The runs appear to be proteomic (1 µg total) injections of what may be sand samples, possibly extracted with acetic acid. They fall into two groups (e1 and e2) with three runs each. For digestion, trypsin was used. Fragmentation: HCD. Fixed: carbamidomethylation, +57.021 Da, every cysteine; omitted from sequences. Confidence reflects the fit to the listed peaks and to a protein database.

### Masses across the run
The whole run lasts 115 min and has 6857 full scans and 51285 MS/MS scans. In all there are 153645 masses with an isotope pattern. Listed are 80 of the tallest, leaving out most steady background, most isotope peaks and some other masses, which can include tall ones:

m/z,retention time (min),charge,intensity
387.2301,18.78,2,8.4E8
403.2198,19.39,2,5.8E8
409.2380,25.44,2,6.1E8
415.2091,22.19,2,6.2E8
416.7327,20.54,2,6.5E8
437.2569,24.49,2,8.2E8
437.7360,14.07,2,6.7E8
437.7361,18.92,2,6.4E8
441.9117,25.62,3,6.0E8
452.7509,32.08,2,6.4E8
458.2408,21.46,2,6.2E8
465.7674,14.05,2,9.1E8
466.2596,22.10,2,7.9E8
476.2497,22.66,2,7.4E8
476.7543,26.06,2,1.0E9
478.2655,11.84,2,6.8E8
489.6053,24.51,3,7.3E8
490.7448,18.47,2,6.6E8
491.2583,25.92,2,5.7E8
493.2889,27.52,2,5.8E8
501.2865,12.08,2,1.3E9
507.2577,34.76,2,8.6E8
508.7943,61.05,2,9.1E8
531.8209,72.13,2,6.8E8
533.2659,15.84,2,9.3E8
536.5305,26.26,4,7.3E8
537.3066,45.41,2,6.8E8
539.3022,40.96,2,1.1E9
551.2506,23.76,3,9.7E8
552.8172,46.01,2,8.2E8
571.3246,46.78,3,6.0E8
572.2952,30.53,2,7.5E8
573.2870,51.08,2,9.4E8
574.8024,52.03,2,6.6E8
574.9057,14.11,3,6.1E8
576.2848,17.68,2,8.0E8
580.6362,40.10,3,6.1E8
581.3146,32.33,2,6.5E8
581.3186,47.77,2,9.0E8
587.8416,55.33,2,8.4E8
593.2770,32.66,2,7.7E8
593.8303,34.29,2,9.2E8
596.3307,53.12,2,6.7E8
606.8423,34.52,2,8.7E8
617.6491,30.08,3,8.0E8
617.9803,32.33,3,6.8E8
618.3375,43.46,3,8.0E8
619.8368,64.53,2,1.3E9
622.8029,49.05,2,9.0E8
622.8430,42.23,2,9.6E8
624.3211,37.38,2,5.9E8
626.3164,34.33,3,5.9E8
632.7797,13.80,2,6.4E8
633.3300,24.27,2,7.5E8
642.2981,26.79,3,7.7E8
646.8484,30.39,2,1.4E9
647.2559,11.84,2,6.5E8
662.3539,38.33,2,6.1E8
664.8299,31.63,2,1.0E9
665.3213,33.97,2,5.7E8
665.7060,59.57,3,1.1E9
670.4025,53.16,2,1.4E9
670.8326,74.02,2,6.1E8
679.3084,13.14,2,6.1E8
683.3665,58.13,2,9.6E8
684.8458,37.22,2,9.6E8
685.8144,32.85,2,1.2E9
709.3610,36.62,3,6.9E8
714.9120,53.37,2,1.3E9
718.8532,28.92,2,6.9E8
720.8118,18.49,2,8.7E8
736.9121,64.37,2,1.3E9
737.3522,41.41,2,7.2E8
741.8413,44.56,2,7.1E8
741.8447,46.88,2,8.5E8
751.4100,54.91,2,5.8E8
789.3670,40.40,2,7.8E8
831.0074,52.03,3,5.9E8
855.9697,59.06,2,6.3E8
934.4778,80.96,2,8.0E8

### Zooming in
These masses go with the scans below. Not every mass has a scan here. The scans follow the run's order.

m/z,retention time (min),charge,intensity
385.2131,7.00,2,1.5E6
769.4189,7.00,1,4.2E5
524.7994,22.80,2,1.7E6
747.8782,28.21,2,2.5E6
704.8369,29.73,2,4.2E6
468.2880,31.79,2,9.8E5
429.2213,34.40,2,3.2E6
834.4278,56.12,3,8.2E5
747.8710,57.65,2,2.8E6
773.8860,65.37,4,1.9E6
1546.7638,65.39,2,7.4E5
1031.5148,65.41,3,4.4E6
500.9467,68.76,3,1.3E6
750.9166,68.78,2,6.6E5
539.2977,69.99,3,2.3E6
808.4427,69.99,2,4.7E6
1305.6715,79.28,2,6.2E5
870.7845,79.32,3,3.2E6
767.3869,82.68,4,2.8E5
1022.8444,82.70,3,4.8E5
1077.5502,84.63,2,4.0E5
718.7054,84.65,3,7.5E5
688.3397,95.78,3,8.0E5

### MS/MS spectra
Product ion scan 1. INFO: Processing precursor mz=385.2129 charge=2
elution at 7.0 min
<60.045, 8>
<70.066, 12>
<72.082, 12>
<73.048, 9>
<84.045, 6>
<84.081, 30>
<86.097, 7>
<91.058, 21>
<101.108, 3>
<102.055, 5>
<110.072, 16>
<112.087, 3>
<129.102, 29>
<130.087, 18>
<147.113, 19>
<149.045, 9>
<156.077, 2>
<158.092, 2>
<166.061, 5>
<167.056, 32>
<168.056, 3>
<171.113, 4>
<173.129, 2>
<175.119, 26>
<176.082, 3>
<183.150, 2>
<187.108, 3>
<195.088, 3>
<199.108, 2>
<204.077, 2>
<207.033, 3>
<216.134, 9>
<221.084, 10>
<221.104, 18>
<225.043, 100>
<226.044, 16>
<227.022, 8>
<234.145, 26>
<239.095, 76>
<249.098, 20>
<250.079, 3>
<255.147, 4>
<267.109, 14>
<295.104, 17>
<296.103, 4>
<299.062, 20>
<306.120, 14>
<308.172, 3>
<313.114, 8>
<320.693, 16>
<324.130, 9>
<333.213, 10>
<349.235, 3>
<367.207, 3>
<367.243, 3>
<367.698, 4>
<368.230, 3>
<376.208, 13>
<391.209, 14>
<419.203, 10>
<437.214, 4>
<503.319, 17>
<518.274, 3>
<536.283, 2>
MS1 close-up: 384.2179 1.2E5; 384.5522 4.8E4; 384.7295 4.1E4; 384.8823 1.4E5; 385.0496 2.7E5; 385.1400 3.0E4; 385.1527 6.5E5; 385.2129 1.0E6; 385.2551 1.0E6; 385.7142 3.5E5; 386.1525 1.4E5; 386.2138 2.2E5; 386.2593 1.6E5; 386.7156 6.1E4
Marked peaks: K-NH3 immonium (84.081) | y1-H2O+ (129.102) | y2+ (234.145) | b2-H2O+ (249.098) | y1+ (147.113) | y1-NH3+ (130.087) | y5+ (503.319) | y6++ (320.693) | H immonium (110.072) | b3-H2O+ (306.120) | b2+ (267.109) | p-H2O++ (376.208) | V immonium (72.082) | b4-H2O+ (419.203) | y3+ (333.213) | b3+ (324.130) | y2-H2O+ (216.134) | S immonium (60.045) | L/I immonium (86.097) | E-H2O immonium (84.045) | a1+ (102.055) | b4+ (437.214) | internal-HGI (308.172) | K immonium (101.108) | b5-H2O+ (518.274) | b5+ (536.283)
Hits:
1. EHGIVSK (near certain)

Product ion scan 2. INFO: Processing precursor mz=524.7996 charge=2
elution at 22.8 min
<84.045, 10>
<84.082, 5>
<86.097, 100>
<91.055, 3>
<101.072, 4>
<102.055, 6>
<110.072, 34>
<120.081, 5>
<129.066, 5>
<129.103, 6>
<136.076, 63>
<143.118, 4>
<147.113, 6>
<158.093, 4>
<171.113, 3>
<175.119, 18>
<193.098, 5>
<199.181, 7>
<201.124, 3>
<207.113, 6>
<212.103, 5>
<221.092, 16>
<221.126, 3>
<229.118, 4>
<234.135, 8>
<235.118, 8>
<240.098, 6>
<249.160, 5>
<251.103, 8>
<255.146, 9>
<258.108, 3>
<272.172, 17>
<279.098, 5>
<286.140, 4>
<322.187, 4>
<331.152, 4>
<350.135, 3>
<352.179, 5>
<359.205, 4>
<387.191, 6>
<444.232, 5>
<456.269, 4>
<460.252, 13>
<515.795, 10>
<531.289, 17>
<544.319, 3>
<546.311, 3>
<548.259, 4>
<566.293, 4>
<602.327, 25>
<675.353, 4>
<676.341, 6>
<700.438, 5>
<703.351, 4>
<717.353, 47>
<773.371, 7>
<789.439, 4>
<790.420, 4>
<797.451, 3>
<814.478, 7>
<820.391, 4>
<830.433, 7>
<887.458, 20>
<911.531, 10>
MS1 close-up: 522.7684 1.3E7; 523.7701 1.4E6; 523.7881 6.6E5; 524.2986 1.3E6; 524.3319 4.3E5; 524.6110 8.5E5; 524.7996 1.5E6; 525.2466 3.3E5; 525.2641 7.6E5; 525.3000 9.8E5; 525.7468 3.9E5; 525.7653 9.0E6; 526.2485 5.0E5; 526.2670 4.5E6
Marked peaks: L/I immonium (86.097) | H immonium (110.072) | y1+ (175.119) | y8+ (911.531) | E-H2O immonium (84.045) | p-H2O++ (515.795) | b2+ (235.118) | y7+ (814.478) | E immonium (102.055) | y6+ (700.438) | y8++ (456.269) | b3-H2O+ (331.152) | y1-NH3+ (158.093) | y7-NH3+ (797.451)
Hits:
1. HPNAIELVR (near certain)

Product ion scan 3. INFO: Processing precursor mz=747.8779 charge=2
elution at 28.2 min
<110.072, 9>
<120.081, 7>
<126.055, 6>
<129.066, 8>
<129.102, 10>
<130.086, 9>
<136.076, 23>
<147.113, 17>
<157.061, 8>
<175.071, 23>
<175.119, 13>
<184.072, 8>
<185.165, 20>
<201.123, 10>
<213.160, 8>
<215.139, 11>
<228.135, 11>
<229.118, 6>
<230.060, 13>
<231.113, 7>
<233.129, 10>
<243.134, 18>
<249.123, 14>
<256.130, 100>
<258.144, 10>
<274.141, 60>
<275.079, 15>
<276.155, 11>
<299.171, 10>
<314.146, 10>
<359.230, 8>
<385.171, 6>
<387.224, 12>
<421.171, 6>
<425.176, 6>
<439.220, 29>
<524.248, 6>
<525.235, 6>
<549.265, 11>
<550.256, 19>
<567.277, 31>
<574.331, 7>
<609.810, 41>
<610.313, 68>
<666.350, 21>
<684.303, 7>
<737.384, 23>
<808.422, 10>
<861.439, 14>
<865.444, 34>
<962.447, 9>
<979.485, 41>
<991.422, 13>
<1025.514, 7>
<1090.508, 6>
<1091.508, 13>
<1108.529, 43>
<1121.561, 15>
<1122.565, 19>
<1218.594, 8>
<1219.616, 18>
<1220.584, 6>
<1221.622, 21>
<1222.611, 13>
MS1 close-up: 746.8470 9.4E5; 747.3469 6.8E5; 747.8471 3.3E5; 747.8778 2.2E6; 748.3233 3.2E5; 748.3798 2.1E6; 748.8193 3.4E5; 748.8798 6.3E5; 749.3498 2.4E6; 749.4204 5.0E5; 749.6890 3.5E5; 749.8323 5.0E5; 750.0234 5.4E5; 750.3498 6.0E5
Marked peaks: b3-H2O+ (256.130) | b3+ (274.141) | y10+ (1108.529) | y9+ (979.485) | y8+ (865.444) | y4+ (567.277) | y3+ (439.220) | b2+ (175.071) | y6+ (737.384) | Y immonium (136.076) | y5+ (666.350) | y11+ (1221.622) | internal-VI-CO (185.165) | y4-NH3+ (550.256) | internal-IE (243.134) | y1+ (147.113) | y10-NH3+ (1091.508) | b4+ (387.224) | y4-H2O+ (549.265) | y2+ (276.155) | internal-VQ (228.135) | internal-IE-CO (215.139) | internal-AVQ (299.171) | y1-H2O+ (129.102) | y2-H2O+ (258.144) | y7+ (808.422) | internal-NGAA (314.146) | y1-NH3+ (130.086) | a4+ (359.230) | b2-H2O+ (157.061) | internal-GA (129.066) | internal-VI (213.160) | internal-QYE (421.171) | y10-H2O+ (1090.508)
Hits:
1. SSVIENGAAVQYEK (near certain)

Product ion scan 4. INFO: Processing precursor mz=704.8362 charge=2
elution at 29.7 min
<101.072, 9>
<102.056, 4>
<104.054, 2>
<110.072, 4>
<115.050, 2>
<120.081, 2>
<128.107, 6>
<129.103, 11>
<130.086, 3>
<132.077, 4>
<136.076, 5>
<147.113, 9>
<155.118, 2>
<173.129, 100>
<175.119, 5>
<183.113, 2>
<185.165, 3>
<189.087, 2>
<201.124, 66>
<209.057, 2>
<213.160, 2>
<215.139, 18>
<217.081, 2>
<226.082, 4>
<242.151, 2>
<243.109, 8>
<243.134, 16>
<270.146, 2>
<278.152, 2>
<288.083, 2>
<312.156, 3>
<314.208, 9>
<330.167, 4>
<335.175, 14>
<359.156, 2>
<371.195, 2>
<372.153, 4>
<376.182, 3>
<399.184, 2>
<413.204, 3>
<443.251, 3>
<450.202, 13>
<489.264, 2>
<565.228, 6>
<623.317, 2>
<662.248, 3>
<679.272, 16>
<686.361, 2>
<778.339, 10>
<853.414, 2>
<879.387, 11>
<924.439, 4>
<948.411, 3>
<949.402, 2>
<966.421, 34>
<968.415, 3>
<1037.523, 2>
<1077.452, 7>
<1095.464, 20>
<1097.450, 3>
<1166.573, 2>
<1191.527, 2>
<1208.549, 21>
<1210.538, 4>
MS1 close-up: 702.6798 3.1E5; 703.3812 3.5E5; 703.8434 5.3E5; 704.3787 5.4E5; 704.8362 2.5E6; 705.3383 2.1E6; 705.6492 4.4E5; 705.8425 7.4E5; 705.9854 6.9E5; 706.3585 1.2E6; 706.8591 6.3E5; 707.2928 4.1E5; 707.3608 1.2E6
Marked peaks: a2+ (173.129) | b2+ (201.124) | y9+ (966.421) | y11+ (1208.549) | y10+ (1095.464) | internal-LE-CO (215.139) | internal-LE (243.134) | y6+ (679.272) | y3+ (335.175) | y4+ (450.202) | y1-H2O+ (129.103) | y8+ (879.387) | y7+ (778.339) | b3+ (314.208) | y1+ (147.113) | y10-H2O+ (1077.452) | y5+ (565.228) | internal-LES (330.167) | E immonium (102.056) | y1-NH3+ (130.086) | b4+ (443.251) | y9-H2O+ (948.411) | internal-VL-CO (185.165) | y6-NH3+ (662.248) | internal-LES-H2O (312.156) | y11-NH3+ (1191.527) | internal-VL (213.160) | b2-H2O+ (183.113) | M immonium (104.054) | y2+ (278.152) | internal-DDG (288.083) | y9-NH3+ (949.402) | internal-ES (217.081) | internal-ST (189.087)
Hits:
1. TVLESTVNDDGMK (near certain)

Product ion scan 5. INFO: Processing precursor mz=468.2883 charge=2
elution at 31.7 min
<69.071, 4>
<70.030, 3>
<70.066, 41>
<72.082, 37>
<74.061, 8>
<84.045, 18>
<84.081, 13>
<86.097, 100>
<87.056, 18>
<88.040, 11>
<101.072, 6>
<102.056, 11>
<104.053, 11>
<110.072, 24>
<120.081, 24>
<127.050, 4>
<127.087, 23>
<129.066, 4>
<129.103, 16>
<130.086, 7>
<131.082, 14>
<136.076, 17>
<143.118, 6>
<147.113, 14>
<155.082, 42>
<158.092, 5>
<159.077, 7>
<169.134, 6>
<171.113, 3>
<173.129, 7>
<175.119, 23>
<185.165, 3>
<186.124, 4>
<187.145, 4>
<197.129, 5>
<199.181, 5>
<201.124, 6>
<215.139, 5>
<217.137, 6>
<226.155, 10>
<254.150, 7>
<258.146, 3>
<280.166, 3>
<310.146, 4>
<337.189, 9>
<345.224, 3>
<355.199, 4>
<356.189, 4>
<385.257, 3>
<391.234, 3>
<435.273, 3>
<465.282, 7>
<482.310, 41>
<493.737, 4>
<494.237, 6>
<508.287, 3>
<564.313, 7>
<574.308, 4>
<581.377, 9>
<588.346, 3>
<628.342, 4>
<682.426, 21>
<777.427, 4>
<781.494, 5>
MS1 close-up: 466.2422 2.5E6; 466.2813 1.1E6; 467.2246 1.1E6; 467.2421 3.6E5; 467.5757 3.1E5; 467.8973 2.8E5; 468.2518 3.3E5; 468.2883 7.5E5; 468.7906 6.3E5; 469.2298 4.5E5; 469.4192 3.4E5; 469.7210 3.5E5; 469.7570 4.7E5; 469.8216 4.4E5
Marked peaks: L/I immonium (86.097) | b2+ (155.082) | y4+ (482.310) | P immonium (70.066) | V immonium (72.082) | a2+ (127.087) | y1+ (175.119) | y6+ (682.426) | a3+ (226.155) | y5+ (581.377) | b4-H2O+ (337.189) | T immonium (74.061) | b3+ (254.150) | internal-VT-CO (173.129) | y4-NH3+ (465.282) | internal-PV-CO (169.134) | internal-VT (201.124) | internal-PV (197.129) | y7+ (781.494) | y1-NH3+ (158.092) | b4+ (355.199) | y3+ (385.257)
Hits:
1. GPVTVPPLR (near certain)

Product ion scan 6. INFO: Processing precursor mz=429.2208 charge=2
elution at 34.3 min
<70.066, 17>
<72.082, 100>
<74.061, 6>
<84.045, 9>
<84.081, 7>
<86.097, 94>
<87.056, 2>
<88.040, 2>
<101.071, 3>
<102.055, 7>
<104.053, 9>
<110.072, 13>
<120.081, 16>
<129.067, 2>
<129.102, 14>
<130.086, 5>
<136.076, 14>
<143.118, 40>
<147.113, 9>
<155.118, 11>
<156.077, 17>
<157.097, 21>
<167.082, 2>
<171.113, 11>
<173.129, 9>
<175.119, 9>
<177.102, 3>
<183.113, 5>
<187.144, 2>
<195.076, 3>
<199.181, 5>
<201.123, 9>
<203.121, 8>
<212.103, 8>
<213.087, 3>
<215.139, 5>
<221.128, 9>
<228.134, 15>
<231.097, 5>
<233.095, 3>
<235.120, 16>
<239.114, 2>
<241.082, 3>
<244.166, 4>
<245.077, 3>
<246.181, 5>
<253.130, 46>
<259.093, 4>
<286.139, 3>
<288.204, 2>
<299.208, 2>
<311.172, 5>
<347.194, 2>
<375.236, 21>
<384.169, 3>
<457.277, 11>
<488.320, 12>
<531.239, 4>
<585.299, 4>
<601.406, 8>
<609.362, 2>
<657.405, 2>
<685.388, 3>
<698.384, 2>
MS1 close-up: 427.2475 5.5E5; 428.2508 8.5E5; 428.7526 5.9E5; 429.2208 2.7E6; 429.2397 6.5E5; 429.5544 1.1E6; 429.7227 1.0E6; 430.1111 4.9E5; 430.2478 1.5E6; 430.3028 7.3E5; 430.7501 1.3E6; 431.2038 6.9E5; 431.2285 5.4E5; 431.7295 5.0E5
Marked peaks: V immonium (72.082) | y2+ (253.130) | b2+ (157.097) | P immonium (70.066) | y1+ (156.077) | F immonium (120.081) | y2-H2O+ (235.120) | b3+ (228.134) | a2+ (129.102) | H immonium (110.072) | M immonium (104.053) | y4+ (531.239) | y3+ (384.169)
Hits:
1. VGAVFMPH (near certain)

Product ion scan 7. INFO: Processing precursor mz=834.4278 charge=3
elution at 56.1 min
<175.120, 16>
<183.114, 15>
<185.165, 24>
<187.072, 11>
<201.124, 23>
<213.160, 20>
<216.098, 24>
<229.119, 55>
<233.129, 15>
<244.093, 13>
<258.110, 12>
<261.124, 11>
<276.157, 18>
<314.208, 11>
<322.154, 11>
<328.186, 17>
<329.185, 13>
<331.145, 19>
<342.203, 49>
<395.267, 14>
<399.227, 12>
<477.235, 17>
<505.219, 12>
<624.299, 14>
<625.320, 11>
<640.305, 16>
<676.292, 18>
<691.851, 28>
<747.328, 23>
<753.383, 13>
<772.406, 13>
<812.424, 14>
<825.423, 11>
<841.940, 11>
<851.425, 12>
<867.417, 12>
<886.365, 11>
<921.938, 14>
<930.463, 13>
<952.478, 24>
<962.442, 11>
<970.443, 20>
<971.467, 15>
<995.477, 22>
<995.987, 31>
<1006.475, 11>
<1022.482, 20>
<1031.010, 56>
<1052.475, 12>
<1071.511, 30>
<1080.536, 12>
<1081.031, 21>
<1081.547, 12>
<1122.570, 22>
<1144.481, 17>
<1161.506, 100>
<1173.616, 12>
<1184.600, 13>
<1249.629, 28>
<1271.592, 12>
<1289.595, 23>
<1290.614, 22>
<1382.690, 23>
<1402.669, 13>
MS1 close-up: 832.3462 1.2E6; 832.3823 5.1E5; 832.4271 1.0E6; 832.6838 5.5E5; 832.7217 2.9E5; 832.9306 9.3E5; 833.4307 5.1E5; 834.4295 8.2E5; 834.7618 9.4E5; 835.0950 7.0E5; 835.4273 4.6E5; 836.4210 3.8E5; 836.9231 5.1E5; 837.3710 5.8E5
Marked peaks: y11+ (1161.506) | y19++ (1031.010) | b2+ (229.119) | b3+ (342.203) | y18++ M+1 (995.987) | internal-LV-CO (185.165) | internal-NT (216.098) | a2+ (201.124) | y12+ (1289.595) | y7+ (747.328) | y18++ (995.477) | y20++ M+1 (1081.031) | internal-LV (213.160) | y19-NH3++ (1022.482) | internal-AMQ (331.145) | y6+ (676.292) | y2+ (276.157) | y11-NH3+ (1144.481) | internal-DLV (328.186) | internal-LNT (329.185) | y13+ (1402.669) | internal-EAG (258.110) | y20++ (1080.536) | internal-DLVA (399.227) | y4+ (505.219) | y12-H2O+ (1271.592) | a3+ (314.208)
Hits:
1. LDLVAMQLNTLKPTSEAGNNDEK (near certain)

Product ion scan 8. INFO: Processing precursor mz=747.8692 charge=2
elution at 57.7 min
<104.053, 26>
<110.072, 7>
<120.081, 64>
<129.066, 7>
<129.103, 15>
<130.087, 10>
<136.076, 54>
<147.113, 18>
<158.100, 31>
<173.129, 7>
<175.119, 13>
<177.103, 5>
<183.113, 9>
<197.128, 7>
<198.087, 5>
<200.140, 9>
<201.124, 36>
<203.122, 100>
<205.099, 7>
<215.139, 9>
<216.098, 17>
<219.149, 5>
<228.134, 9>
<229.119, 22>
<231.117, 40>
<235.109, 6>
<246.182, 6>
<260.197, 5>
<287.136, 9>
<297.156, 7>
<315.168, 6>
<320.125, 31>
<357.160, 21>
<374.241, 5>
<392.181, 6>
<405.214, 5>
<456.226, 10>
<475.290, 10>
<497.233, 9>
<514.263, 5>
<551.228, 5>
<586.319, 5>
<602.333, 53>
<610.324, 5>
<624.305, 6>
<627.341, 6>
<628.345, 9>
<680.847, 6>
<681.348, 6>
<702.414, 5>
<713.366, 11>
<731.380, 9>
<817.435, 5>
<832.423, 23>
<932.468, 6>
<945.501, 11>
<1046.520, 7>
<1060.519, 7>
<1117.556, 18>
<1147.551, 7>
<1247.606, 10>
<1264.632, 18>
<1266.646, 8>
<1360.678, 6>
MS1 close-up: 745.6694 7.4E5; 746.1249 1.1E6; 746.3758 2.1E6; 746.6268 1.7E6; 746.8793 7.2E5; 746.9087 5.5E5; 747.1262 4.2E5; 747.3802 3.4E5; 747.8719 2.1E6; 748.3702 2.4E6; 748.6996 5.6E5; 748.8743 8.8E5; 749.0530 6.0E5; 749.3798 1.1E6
Marked peaks: a2+ (203.122) | F immonium (120.081) | y5+ (602.333) | b2+ (231.117) | internal-DL-CO (201.124) | internal-FGD (320.125) | M immonium (104.053) | y7+ (832.423) | internal-DL (229.119) | internal-PMQ (357.160) | y11+ (1264.632) | y10+ (1117.556) | y1+ (147.113) | y1-H2O+ (129.103) | y6-H2O+ (713.366) | y8+ (945.501) | y1-NH3+ (130.087) | internal-PMQV (456.226) | y11-NH3+ (1247.606) | y6+ (731.380) | internal-LT (215.139) | internal-FG (205.099) | internal-LT-H2O (197.128) | y11-NH3++ (624.305) | y2+ (246.182) | internal-FG-CO (177.103) | y3+ (374.241)
Hits:
1. MVFGDLTEPMQVK (near certain)
Likely interfering peptide: QVSQALIDLETNDDVQSQLK (3+), giving b2+ (228.134) | y2+ (260.197) | b3+ (315.168) | y4+ (475.290) | b5+ (514.263) | y6+ (702.414) | y8+ (932.468)

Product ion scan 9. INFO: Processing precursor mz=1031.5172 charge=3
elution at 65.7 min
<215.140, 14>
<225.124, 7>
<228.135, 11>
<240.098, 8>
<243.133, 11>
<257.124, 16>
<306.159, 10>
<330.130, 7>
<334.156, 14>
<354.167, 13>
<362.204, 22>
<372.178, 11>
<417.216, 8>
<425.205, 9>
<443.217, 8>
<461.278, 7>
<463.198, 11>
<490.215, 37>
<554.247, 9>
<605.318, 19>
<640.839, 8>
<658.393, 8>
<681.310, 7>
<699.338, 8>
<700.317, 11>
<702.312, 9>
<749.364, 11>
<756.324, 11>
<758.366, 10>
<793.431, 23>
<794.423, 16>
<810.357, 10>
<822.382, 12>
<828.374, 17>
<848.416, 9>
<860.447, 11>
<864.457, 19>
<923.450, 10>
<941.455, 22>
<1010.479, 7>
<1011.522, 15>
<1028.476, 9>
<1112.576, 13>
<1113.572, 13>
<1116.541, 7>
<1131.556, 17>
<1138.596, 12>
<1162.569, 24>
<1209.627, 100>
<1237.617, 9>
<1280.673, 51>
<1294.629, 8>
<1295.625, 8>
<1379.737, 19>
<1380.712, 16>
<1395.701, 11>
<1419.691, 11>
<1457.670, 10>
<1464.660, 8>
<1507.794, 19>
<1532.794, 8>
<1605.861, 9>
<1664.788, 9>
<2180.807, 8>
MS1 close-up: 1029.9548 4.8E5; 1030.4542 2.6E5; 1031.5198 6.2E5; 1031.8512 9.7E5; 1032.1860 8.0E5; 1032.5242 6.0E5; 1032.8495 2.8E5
Marked peaks: y11+ (1209.627) | y12+ (1280.673) | y7+ (793.431) | b8+ (941.455) | y3+ (362.204) | y13+ (1379.737) | y8+ (864.457) | y11++ (605.318) | y15+ (1507.794) | b7+ (828.374) | internal-QQ (257.124) | y9+ (1011.522) | a2+ (215.140) | b3-H2O+ (354.167) | y10+ M+1 (1113.572) | y10+ (1112.576) | b6+ (700.317) | internal-NL (228.135) | b2+ (243.133) | b3+ (372.178) | b7-H2O+ (810.357) | b8-H2O+ (923.450) | b13+ (1457.670) | b5-H2O+ (554.247) | b9+ (1028.476) | b4-H2O+ (425.205) | b4+ (443.217) | internal-APTF (417.216) | y12++ (640.839) | b9-H2O+ (1010.479) | internal-EAE (330.130) | b2-H2O+ (225.124) | y4+ (461.278)
Hits:
1. EIEAEQQLSSDNLQGAVAPTFAGFQVTNK (near certain)

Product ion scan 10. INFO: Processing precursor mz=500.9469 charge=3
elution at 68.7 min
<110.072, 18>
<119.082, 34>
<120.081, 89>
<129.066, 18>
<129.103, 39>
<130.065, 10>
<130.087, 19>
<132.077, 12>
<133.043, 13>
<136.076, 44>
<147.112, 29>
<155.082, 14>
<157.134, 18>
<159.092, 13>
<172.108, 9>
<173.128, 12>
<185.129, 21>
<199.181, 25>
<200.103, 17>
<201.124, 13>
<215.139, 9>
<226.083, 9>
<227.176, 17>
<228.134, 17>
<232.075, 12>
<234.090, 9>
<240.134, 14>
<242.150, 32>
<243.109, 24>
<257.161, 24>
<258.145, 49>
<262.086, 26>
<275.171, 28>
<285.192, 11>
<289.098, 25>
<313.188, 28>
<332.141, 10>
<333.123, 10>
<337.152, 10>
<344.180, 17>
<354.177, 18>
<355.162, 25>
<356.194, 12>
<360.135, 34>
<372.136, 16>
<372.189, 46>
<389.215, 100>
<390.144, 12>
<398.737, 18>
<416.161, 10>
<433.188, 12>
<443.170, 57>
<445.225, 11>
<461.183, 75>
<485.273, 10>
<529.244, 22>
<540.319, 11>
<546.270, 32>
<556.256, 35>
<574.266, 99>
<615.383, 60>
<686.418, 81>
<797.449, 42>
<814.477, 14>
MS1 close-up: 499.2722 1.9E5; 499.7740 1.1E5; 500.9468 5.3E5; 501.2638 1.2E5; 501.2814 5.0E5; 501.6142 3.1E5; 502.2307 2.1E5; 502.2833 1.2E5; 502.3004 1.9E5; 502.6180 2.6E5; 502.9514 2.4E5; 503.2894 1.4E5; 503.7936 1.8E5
Marked peaks: y3+ (389.215) | b6+ (574.266) | y6+ (686.418) | b5+ (461.183) | y5+ (615.383) | b5-H2O+ (443.170) | y2-NH3+ (258.145) | y3-NH3+ (372.189) | y7-NH3+ (797.449) | y1-H2O+ (129.103) | b6-H2O+ (556.256) | internal-CAGA (360.135) | internal-LQ (242.150) | a6+ (546.270) | y1+ (147.112) | y2+ (275.171) | internal-LQA (313.188) | b2+ (262.086) | internal-IL-CO (199.181) | internal-CAG (289.098) | internal-NQ (243.109) | y2-H2O+ (257.161) | internal-AI (185.129) | y1-NH3+ (130.087) | internal-AG (129.066) | internal-AI-CO (157.134) | internal-IL (227.176) | internal-IN (228.134) | internal-QA (200.103) | b4-H2O+ (372.136) | y7+ (814.477) | C(cam) immonium (133.043) | internal-CA (232.075) | internal-INQ (356.194) | b4+ (390.144) | a5+ (433.188) | b3+ (333.123) | y4-NH3+ (485.273) | a2+ (234.090) | internal-QA-CO (172.108)
Hits:
1. TCAGAILQALINQK (near certain)

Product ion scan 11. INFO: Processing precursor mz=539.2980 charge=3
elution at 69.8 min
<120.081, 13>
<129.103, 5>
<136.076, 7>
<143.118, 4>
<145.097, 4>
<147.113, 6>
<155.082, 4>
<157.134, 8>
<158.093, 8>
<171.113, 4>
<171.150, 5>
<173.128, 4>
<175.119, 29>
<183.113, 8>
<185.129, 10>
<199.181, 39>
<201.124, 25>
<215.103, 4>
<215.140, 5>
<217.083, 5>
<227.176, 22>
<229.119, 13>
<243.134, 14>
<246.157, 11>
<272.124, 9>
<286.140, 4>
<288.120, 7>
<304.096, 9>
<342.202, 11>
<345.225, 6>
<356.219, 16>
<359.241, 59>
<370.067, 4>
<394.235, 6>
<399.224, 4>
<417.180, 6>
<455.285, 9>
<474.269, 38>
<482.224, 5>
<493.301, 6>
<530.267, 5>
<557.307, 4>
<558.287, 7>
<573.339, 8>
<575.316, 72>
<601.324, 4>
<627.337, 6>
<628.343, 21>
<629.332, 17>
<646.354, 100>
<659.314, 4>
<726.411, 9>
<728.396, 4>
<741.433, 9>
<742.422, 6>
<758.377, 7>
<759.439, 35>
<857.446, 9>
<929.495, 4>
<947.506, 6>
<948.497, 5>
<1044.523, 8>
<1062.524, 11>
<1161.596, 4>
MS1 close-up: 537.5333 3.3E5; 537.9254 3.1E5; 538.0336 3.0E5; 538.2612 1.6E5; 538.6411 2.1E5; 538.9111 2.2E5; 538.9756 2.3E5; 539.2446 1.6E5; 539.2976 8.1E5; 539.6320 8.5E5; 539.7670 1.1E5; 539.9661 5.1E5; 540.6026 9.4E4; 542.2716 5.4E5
Marked peaks: y6+ (646.354) | y5+ (575.316) | y3+ (359.241) | a2+ (199.181) | y4+ (474.269) | y7+ (759.439) | y1+ (175.119) | internal-EV-CO (201.124) | b2+ (227.176) | y6-H2O+ (628.343) | y6-NH3+ (629.332) | b3+ (356.219) | internal-LE (243.134) | internal-EV (229.119) | internal-LEV (342.202) | y10+ (1062.524) | y2+ (246.157) | internal-LA (185.129) | internal-VDG (272.124) | b8+ (857.446) | internal-DGM (304.096) | b7+ (726.411) | b4+ (455.285) | y7-H2O+ (741.433) | internal-LA-CO (157.134) | y10-H2O+ (1044.523) | y1-NH3+ (158.093) | y5-NH3+ (558.287) | internal-ATD (288.120) | internal-DGML (417.180) | y9+ (947.506) | internal-TD (217.083) | internal-LE-CO (215.140) | internal-VD (215.103) | y11+ (1161.596) | y9-H2O+ (929.495) | y5-H2O+ (557.307)
Hits:
1. LLEVVDGMLATDIAR (near certain)

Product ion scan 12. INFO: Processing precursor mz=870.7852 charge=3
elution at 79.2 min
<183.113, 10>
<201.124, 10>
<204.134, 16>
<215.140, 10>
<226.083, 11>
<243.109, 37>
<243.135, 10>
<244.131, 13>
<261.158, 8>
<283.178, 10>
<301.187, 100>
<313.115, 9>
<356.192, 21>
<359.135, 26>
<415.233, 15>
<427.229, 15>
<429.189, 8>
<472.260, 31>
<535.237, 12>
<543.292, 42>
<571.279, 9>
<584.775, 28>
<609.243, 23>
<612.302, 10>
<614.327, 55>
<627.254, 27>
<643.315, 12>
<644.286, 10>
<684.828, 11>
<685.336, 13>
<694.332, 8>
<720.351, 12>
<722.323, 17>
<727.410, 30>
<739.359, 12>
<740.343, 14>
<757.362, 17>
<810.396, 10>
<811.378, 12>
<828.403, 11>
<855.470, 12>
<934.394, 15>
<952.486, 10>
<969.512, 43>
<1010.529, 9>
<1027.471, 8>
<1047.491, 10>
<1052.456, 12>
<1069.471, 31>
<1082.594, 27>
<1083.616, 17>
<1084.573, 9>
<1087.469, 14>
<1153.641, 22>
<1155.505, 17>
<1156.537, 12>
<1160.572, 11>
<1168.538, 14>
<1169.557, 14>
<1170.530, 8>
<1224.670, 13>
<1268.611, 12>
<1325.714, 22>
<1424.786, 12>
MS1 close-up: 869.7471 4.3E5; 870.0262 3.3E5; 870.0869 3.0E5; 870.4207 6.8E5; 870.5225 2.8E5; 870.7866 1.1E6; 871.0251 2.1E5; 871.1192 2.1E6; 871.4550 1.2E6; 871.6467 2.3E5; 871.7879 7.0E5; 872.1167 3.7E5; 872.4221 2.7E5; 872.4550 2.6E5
Marked peaks: y3+ (301.187) | y7+ (614.327) | y10+ (969.512) | y6+ (543.292) | b2+ (243.109) | b10-H2O+ (1069.471) | y8+ (727.410) | b5-NH3+ (627.254) | y11+ (1082.594) | y12+ (1153.641) | y14+ (1325.714) | internal-INQ (356.192) | b6+ (757.362) | y2+ (204.134) | internal-AINQ (427.229) | y4+ (415.233) | b10+ (1087.469) | b11-H2O+ (1168.538) | b6-NH3+ (740.343) | internal-GSV (244.131) | y13+ (1224.670) | y15+ (1424.786) | b7-NH3+ (811.378) | y9+ (855.470) | b6-H2O+ (739.359) | b7+ (828.403) | b2-NH3+ (226.083) | y3-H2O+ (283.178) | b7-H2O+ (810.396) | b5+ (644.286) | internal-VT (201.124) | y10-NH3+ (952.486) | internal-TI (215.140) | internal-VT-H2O (183.113) | b3+ (429.189)
Hits:
1. QNWNTIADGSVVTAAINQLAAGNPGK (near certain)

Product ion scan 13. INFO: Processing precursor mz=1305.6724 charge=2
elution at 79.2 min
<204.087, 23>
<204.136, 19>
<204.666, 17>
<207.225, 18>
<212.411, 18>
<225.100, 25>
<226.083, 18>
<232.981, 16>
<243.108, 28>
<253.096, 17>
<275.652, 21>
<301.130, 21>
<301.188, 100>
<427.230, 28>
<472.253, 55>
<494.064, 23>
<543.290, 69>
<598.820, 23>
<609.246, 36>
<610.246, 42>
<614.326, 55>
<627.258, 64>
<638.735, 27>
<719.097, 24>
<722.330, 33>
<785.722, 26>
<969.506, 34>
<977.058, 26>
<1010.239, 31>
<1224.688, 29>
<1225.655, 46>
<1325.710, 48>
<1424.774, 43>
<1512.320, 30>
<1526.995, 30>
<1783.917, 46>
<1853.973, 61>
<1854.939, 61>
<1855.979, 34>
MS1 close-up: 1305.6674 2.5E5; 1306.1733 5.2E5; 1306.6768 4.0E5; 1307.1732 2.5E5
The same neutral mass as scan 12, in a different charge state and at about the same time. Shared peaks include that scan's y2+, y3+, y6+, y7+, y10+, y13+, y14+ and y15+.
Marked peaks: y3+ (301.188) | y6+ (543.290) | b5-NH3+ (627.258) | y20+ (1853.973) | y5+ (472.253) | y7+ (614.326) | y14+ (1325.710) | y15+ (1424.774) | y10+ (969.506) | y13+ (1224.688) | b2+ (243.108) | internal-AINQ (427.230) | b2-H2O+ (225.100) | internal-NW (301.130) | y2+ (204.136) | b2-NH3+ (226.083)
Hits:
1. QNWNTIADGSVVTAAINQLAAGNPGK (very likely)

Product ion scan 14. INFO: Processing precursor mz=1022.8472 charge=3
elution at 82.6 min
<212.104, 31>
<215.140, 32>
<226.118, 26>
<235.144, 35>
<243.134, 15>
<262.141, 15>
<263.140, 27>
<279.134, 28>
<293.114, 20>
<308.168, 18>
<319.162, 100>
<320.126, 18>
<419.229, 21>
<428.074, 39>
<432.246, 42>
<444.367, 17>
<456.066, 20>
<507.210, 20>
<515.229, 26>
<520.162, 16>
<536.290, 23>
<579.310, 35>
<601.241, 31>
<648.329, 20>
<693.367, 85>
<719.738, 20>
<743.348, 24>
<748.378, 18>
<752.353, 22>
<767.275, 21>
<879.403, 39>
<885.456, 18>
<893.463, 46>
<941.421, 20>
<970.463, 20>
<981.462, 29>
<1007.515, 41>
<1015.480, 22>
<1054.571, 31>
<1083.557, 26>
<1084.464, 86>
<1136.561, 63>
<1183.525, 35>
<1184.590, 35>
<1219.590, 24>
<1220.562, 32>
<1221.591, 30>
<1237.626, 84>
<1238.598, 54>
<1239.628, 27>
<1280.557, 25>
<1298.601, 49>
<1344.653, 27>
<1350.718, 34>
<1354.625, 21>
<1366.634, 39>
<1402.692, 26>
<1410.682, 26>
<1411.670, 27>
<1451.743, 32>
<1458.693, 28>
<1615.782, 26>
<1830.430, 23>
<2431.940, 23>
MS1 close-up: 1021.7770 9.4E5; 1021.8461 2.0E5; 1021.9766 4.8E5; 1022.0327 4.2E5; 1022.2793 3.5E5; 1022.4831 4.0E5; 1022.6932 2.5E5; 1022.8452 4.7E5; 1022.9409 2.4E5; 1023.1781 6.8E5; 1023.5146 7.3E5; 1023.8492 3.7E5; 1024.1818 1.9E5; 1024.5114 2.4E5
Marked peaks: y3+ (319.162) | y6+ (693.367) | y11+ (1237.626) | y10+ (1136.561) | y8+ (893.463) | y4+ (432.246) | y9+ (1007.515) | b11+ (1184.590) | y5+ (579.310) | y13+ (1451.743) | b15+ (1615.782) | b10+ (1083.557) | y11-H2O+ (1219.590) | b4+ (419.229) | internal-YVED (507.210) | b9+ (970.463) | y2+ (262.141)
Hits:
1. GVYVEDIGHLTCGTLTLTENSINFIGDK (near certain)

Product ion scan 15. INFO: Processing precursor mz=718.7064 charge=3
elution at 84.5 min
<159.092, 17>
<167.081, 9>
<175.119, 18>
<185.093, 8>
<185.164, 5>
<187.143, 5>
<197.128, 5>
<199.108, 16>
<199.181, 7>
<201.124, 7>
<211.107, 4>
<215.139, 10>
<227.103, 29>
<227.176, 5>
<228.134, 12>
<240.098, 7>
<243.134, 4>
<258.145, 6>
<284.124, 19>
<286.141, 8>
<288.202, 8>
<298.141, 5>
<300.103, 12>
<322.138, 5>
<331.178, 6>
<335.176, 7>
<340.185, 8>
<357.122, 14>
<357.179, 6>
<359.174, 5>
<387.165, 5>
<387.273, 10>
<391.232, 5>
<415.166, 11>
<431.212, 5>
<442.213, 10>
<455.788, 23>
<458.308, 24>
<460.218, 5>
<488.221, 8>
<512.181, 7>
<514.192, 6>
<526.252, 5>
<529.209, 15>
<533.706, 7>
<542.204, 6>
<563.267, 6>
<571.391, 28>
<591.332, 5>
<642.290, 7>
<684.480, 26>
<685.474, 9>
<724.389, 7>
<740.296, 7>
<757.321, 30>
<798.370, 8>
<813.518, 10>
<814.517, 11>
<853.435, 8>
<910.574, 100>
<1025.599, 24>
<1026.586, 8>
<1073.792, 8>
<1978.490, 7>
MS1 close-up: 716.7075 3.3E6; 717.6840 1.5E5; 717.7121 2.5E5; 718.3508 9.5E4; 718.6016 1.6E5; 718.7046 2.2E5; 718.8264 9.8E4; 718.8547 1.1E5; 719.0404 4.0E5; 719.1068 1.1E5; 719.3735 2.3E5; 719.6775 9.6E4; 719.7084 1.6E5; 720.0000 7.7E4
Marked peaks: y8+ (910.574) | internal-PE (227.103) | y5+ (571.391) | y6+ (684.480) | y4+ (458.308) | y9+ (1025.599) | y8++ (455.788) | internal-PEG (284.124) | y1+ (175.119) | internal-PE-CO (199.108) | internal-PEGMN (529.209) | b4-H2O+ (357.122) | b3-H2O+ (300.103) | internal-NL (228.134) | internal-PEGM (415.166) | y7+ M+1 (814.517) | y7+ (813.518) | internal-EL-CO (215.139) | y3+ (387.273) | y2+ (288.202) | internal-LPE (340.185) | b5+ (488.221) | internal-PEGMNL (642.290) | internal-LL-CO (199.181) | internal-MNL (359.174) | internal-LL (227.176) | internal-EL (243.134)
Hits:
1. EMGGLPEGMNLDPELLAVLR (near certain)

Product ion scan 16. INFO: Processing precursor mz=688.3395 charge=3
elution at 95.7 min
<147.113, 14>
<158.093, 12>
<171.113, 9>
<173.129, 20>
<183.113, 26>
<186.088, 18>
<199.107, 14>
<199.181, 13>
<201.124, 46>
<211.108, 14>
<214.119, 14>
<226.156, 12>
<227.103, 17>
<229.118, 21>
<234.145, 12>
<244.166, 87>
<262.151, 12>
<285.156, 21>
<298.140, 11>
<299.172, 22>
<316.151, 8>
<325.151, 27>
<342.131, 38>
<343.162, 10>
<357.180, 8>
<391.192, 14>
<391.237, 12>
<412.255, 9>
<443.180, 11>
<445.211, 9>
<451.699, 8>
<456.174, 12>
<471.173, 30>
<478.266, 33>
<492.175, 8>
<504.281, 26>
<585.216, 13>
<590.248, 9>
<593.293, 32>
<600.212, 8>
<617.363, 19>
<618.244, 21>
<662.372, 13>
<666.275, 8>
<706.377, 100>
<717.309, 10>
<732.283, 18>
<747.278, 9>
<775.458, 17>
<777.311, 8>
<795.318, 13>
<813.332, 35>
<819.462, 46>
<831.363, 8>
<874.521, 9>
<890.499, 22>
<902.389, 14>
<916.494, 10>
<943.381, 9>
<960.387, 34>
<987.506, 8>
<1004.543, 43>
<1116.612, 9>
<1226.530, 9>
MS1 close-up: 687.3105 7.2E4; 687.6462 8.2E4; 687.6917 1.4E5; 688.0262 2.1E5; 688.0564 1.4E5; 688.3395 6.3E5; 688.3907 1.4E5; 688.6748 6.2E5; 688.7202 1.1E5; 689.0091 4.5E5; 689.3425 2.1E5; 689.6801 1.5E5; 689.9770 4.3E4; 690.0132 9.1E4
Marked peaks: y6+ (706.377) | y2+ (244.166) | a2+ (201.124) | y7+ (819.462) | y9+ (1004.543) | internal-PED (342.131) | b7+ (813.332) | b8+ (960.387) | y4+ (478.266) | y5+ (593.293) | internal-PEDE (471.173) | b3-H2O+ (325.151) | y8+ (890.499) | internal-NAI (299.172) | b2+ (229.118) | internal-PEDEF (618.244) | internal-NA (186.088) | internal-PE (227.103) | b2-H2O+ (211.108) | y1+ (147.113) | internal-VN (214.119) | internal-PE-CO (199.107) | b7-H2O+ (795.318) | internal-NA-CO (158.093) | y2-H2O+ (226.156) | internal-NPED (456.174) | y3+ (391.237) | internal-IDS-H2O (298.140) | b3+ (343.162) | internal-PEDEFV (717.309) | b11-H2O+ (1226.530) | internal-NAII (412.255) | internal-IDS (316.151) | b6-H2O+ (666.275)
Hits:
1. EVNPEDEFVNAIIDSFPK (near certain)
Likely interfering peptide: VANLIEEFNDDIAILESR (3+), giving b2+ (171.113) | y2+ (262.151) | b3+ (285.156) | y3+ (391.192) | y4+ (504.281) | y5+ (617.363)

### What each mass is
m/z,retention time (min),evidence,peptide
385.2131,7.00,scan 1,EHGIVSK
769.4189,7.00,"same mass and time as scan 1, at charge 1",EHGIVSK
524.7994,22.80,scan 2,HPNAIELVR
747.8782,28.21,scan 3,SSVIENGAAVQYEK
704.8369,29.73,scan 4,TVLESTVNDDGMK
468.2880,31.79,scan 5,GPVTVPPLR
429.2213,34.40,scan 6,VGAVFMPH
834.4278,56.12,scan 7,LDLVAMQLNTLKPTSEAGNNDEK
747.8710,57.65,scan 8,MVFGDLTEPMQVK
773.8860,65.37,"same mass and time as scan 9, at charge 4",EIEAEQQLSSDNLQGAVAPTFAGFQVTNK
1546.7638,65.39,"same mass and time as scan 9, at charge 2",EIEAEQQLSSDNLQGAVAPTFAGFQVTNK
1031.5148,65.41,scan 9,EIEAEQQLSSDNLQGAVAPTFAGFQVTNK
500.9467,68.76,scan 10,TCAGAILQALINQK
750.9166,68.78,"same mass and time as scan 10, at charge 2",TCAGAILQALINQK
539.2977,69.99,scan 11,LLEVVDGMLATDIAR
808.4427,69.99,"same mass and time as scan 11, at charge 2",LLEVVDGMLATDIAR
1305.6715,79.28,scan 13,QNWNTIADGSVVTAAINQLAAGNPGK
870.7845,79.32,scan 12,QNWNTIADGSVVTAAINQLAAGNPGK
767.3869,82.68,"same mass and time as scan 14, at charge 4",GVYVEDIGHLTCGTLTLTENSINFIGDK
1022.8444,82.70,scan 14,GVYVEDIGHLTCGTLTLTENSINFIGDK
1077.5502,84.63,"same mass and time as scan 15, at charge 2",EMGGLPEGMNLDPELLAVLR
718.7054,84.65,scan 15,EMGGLPEGMNLDPELLAVLR
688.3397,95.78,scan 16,EVNPEDEFVNAIIDSFPK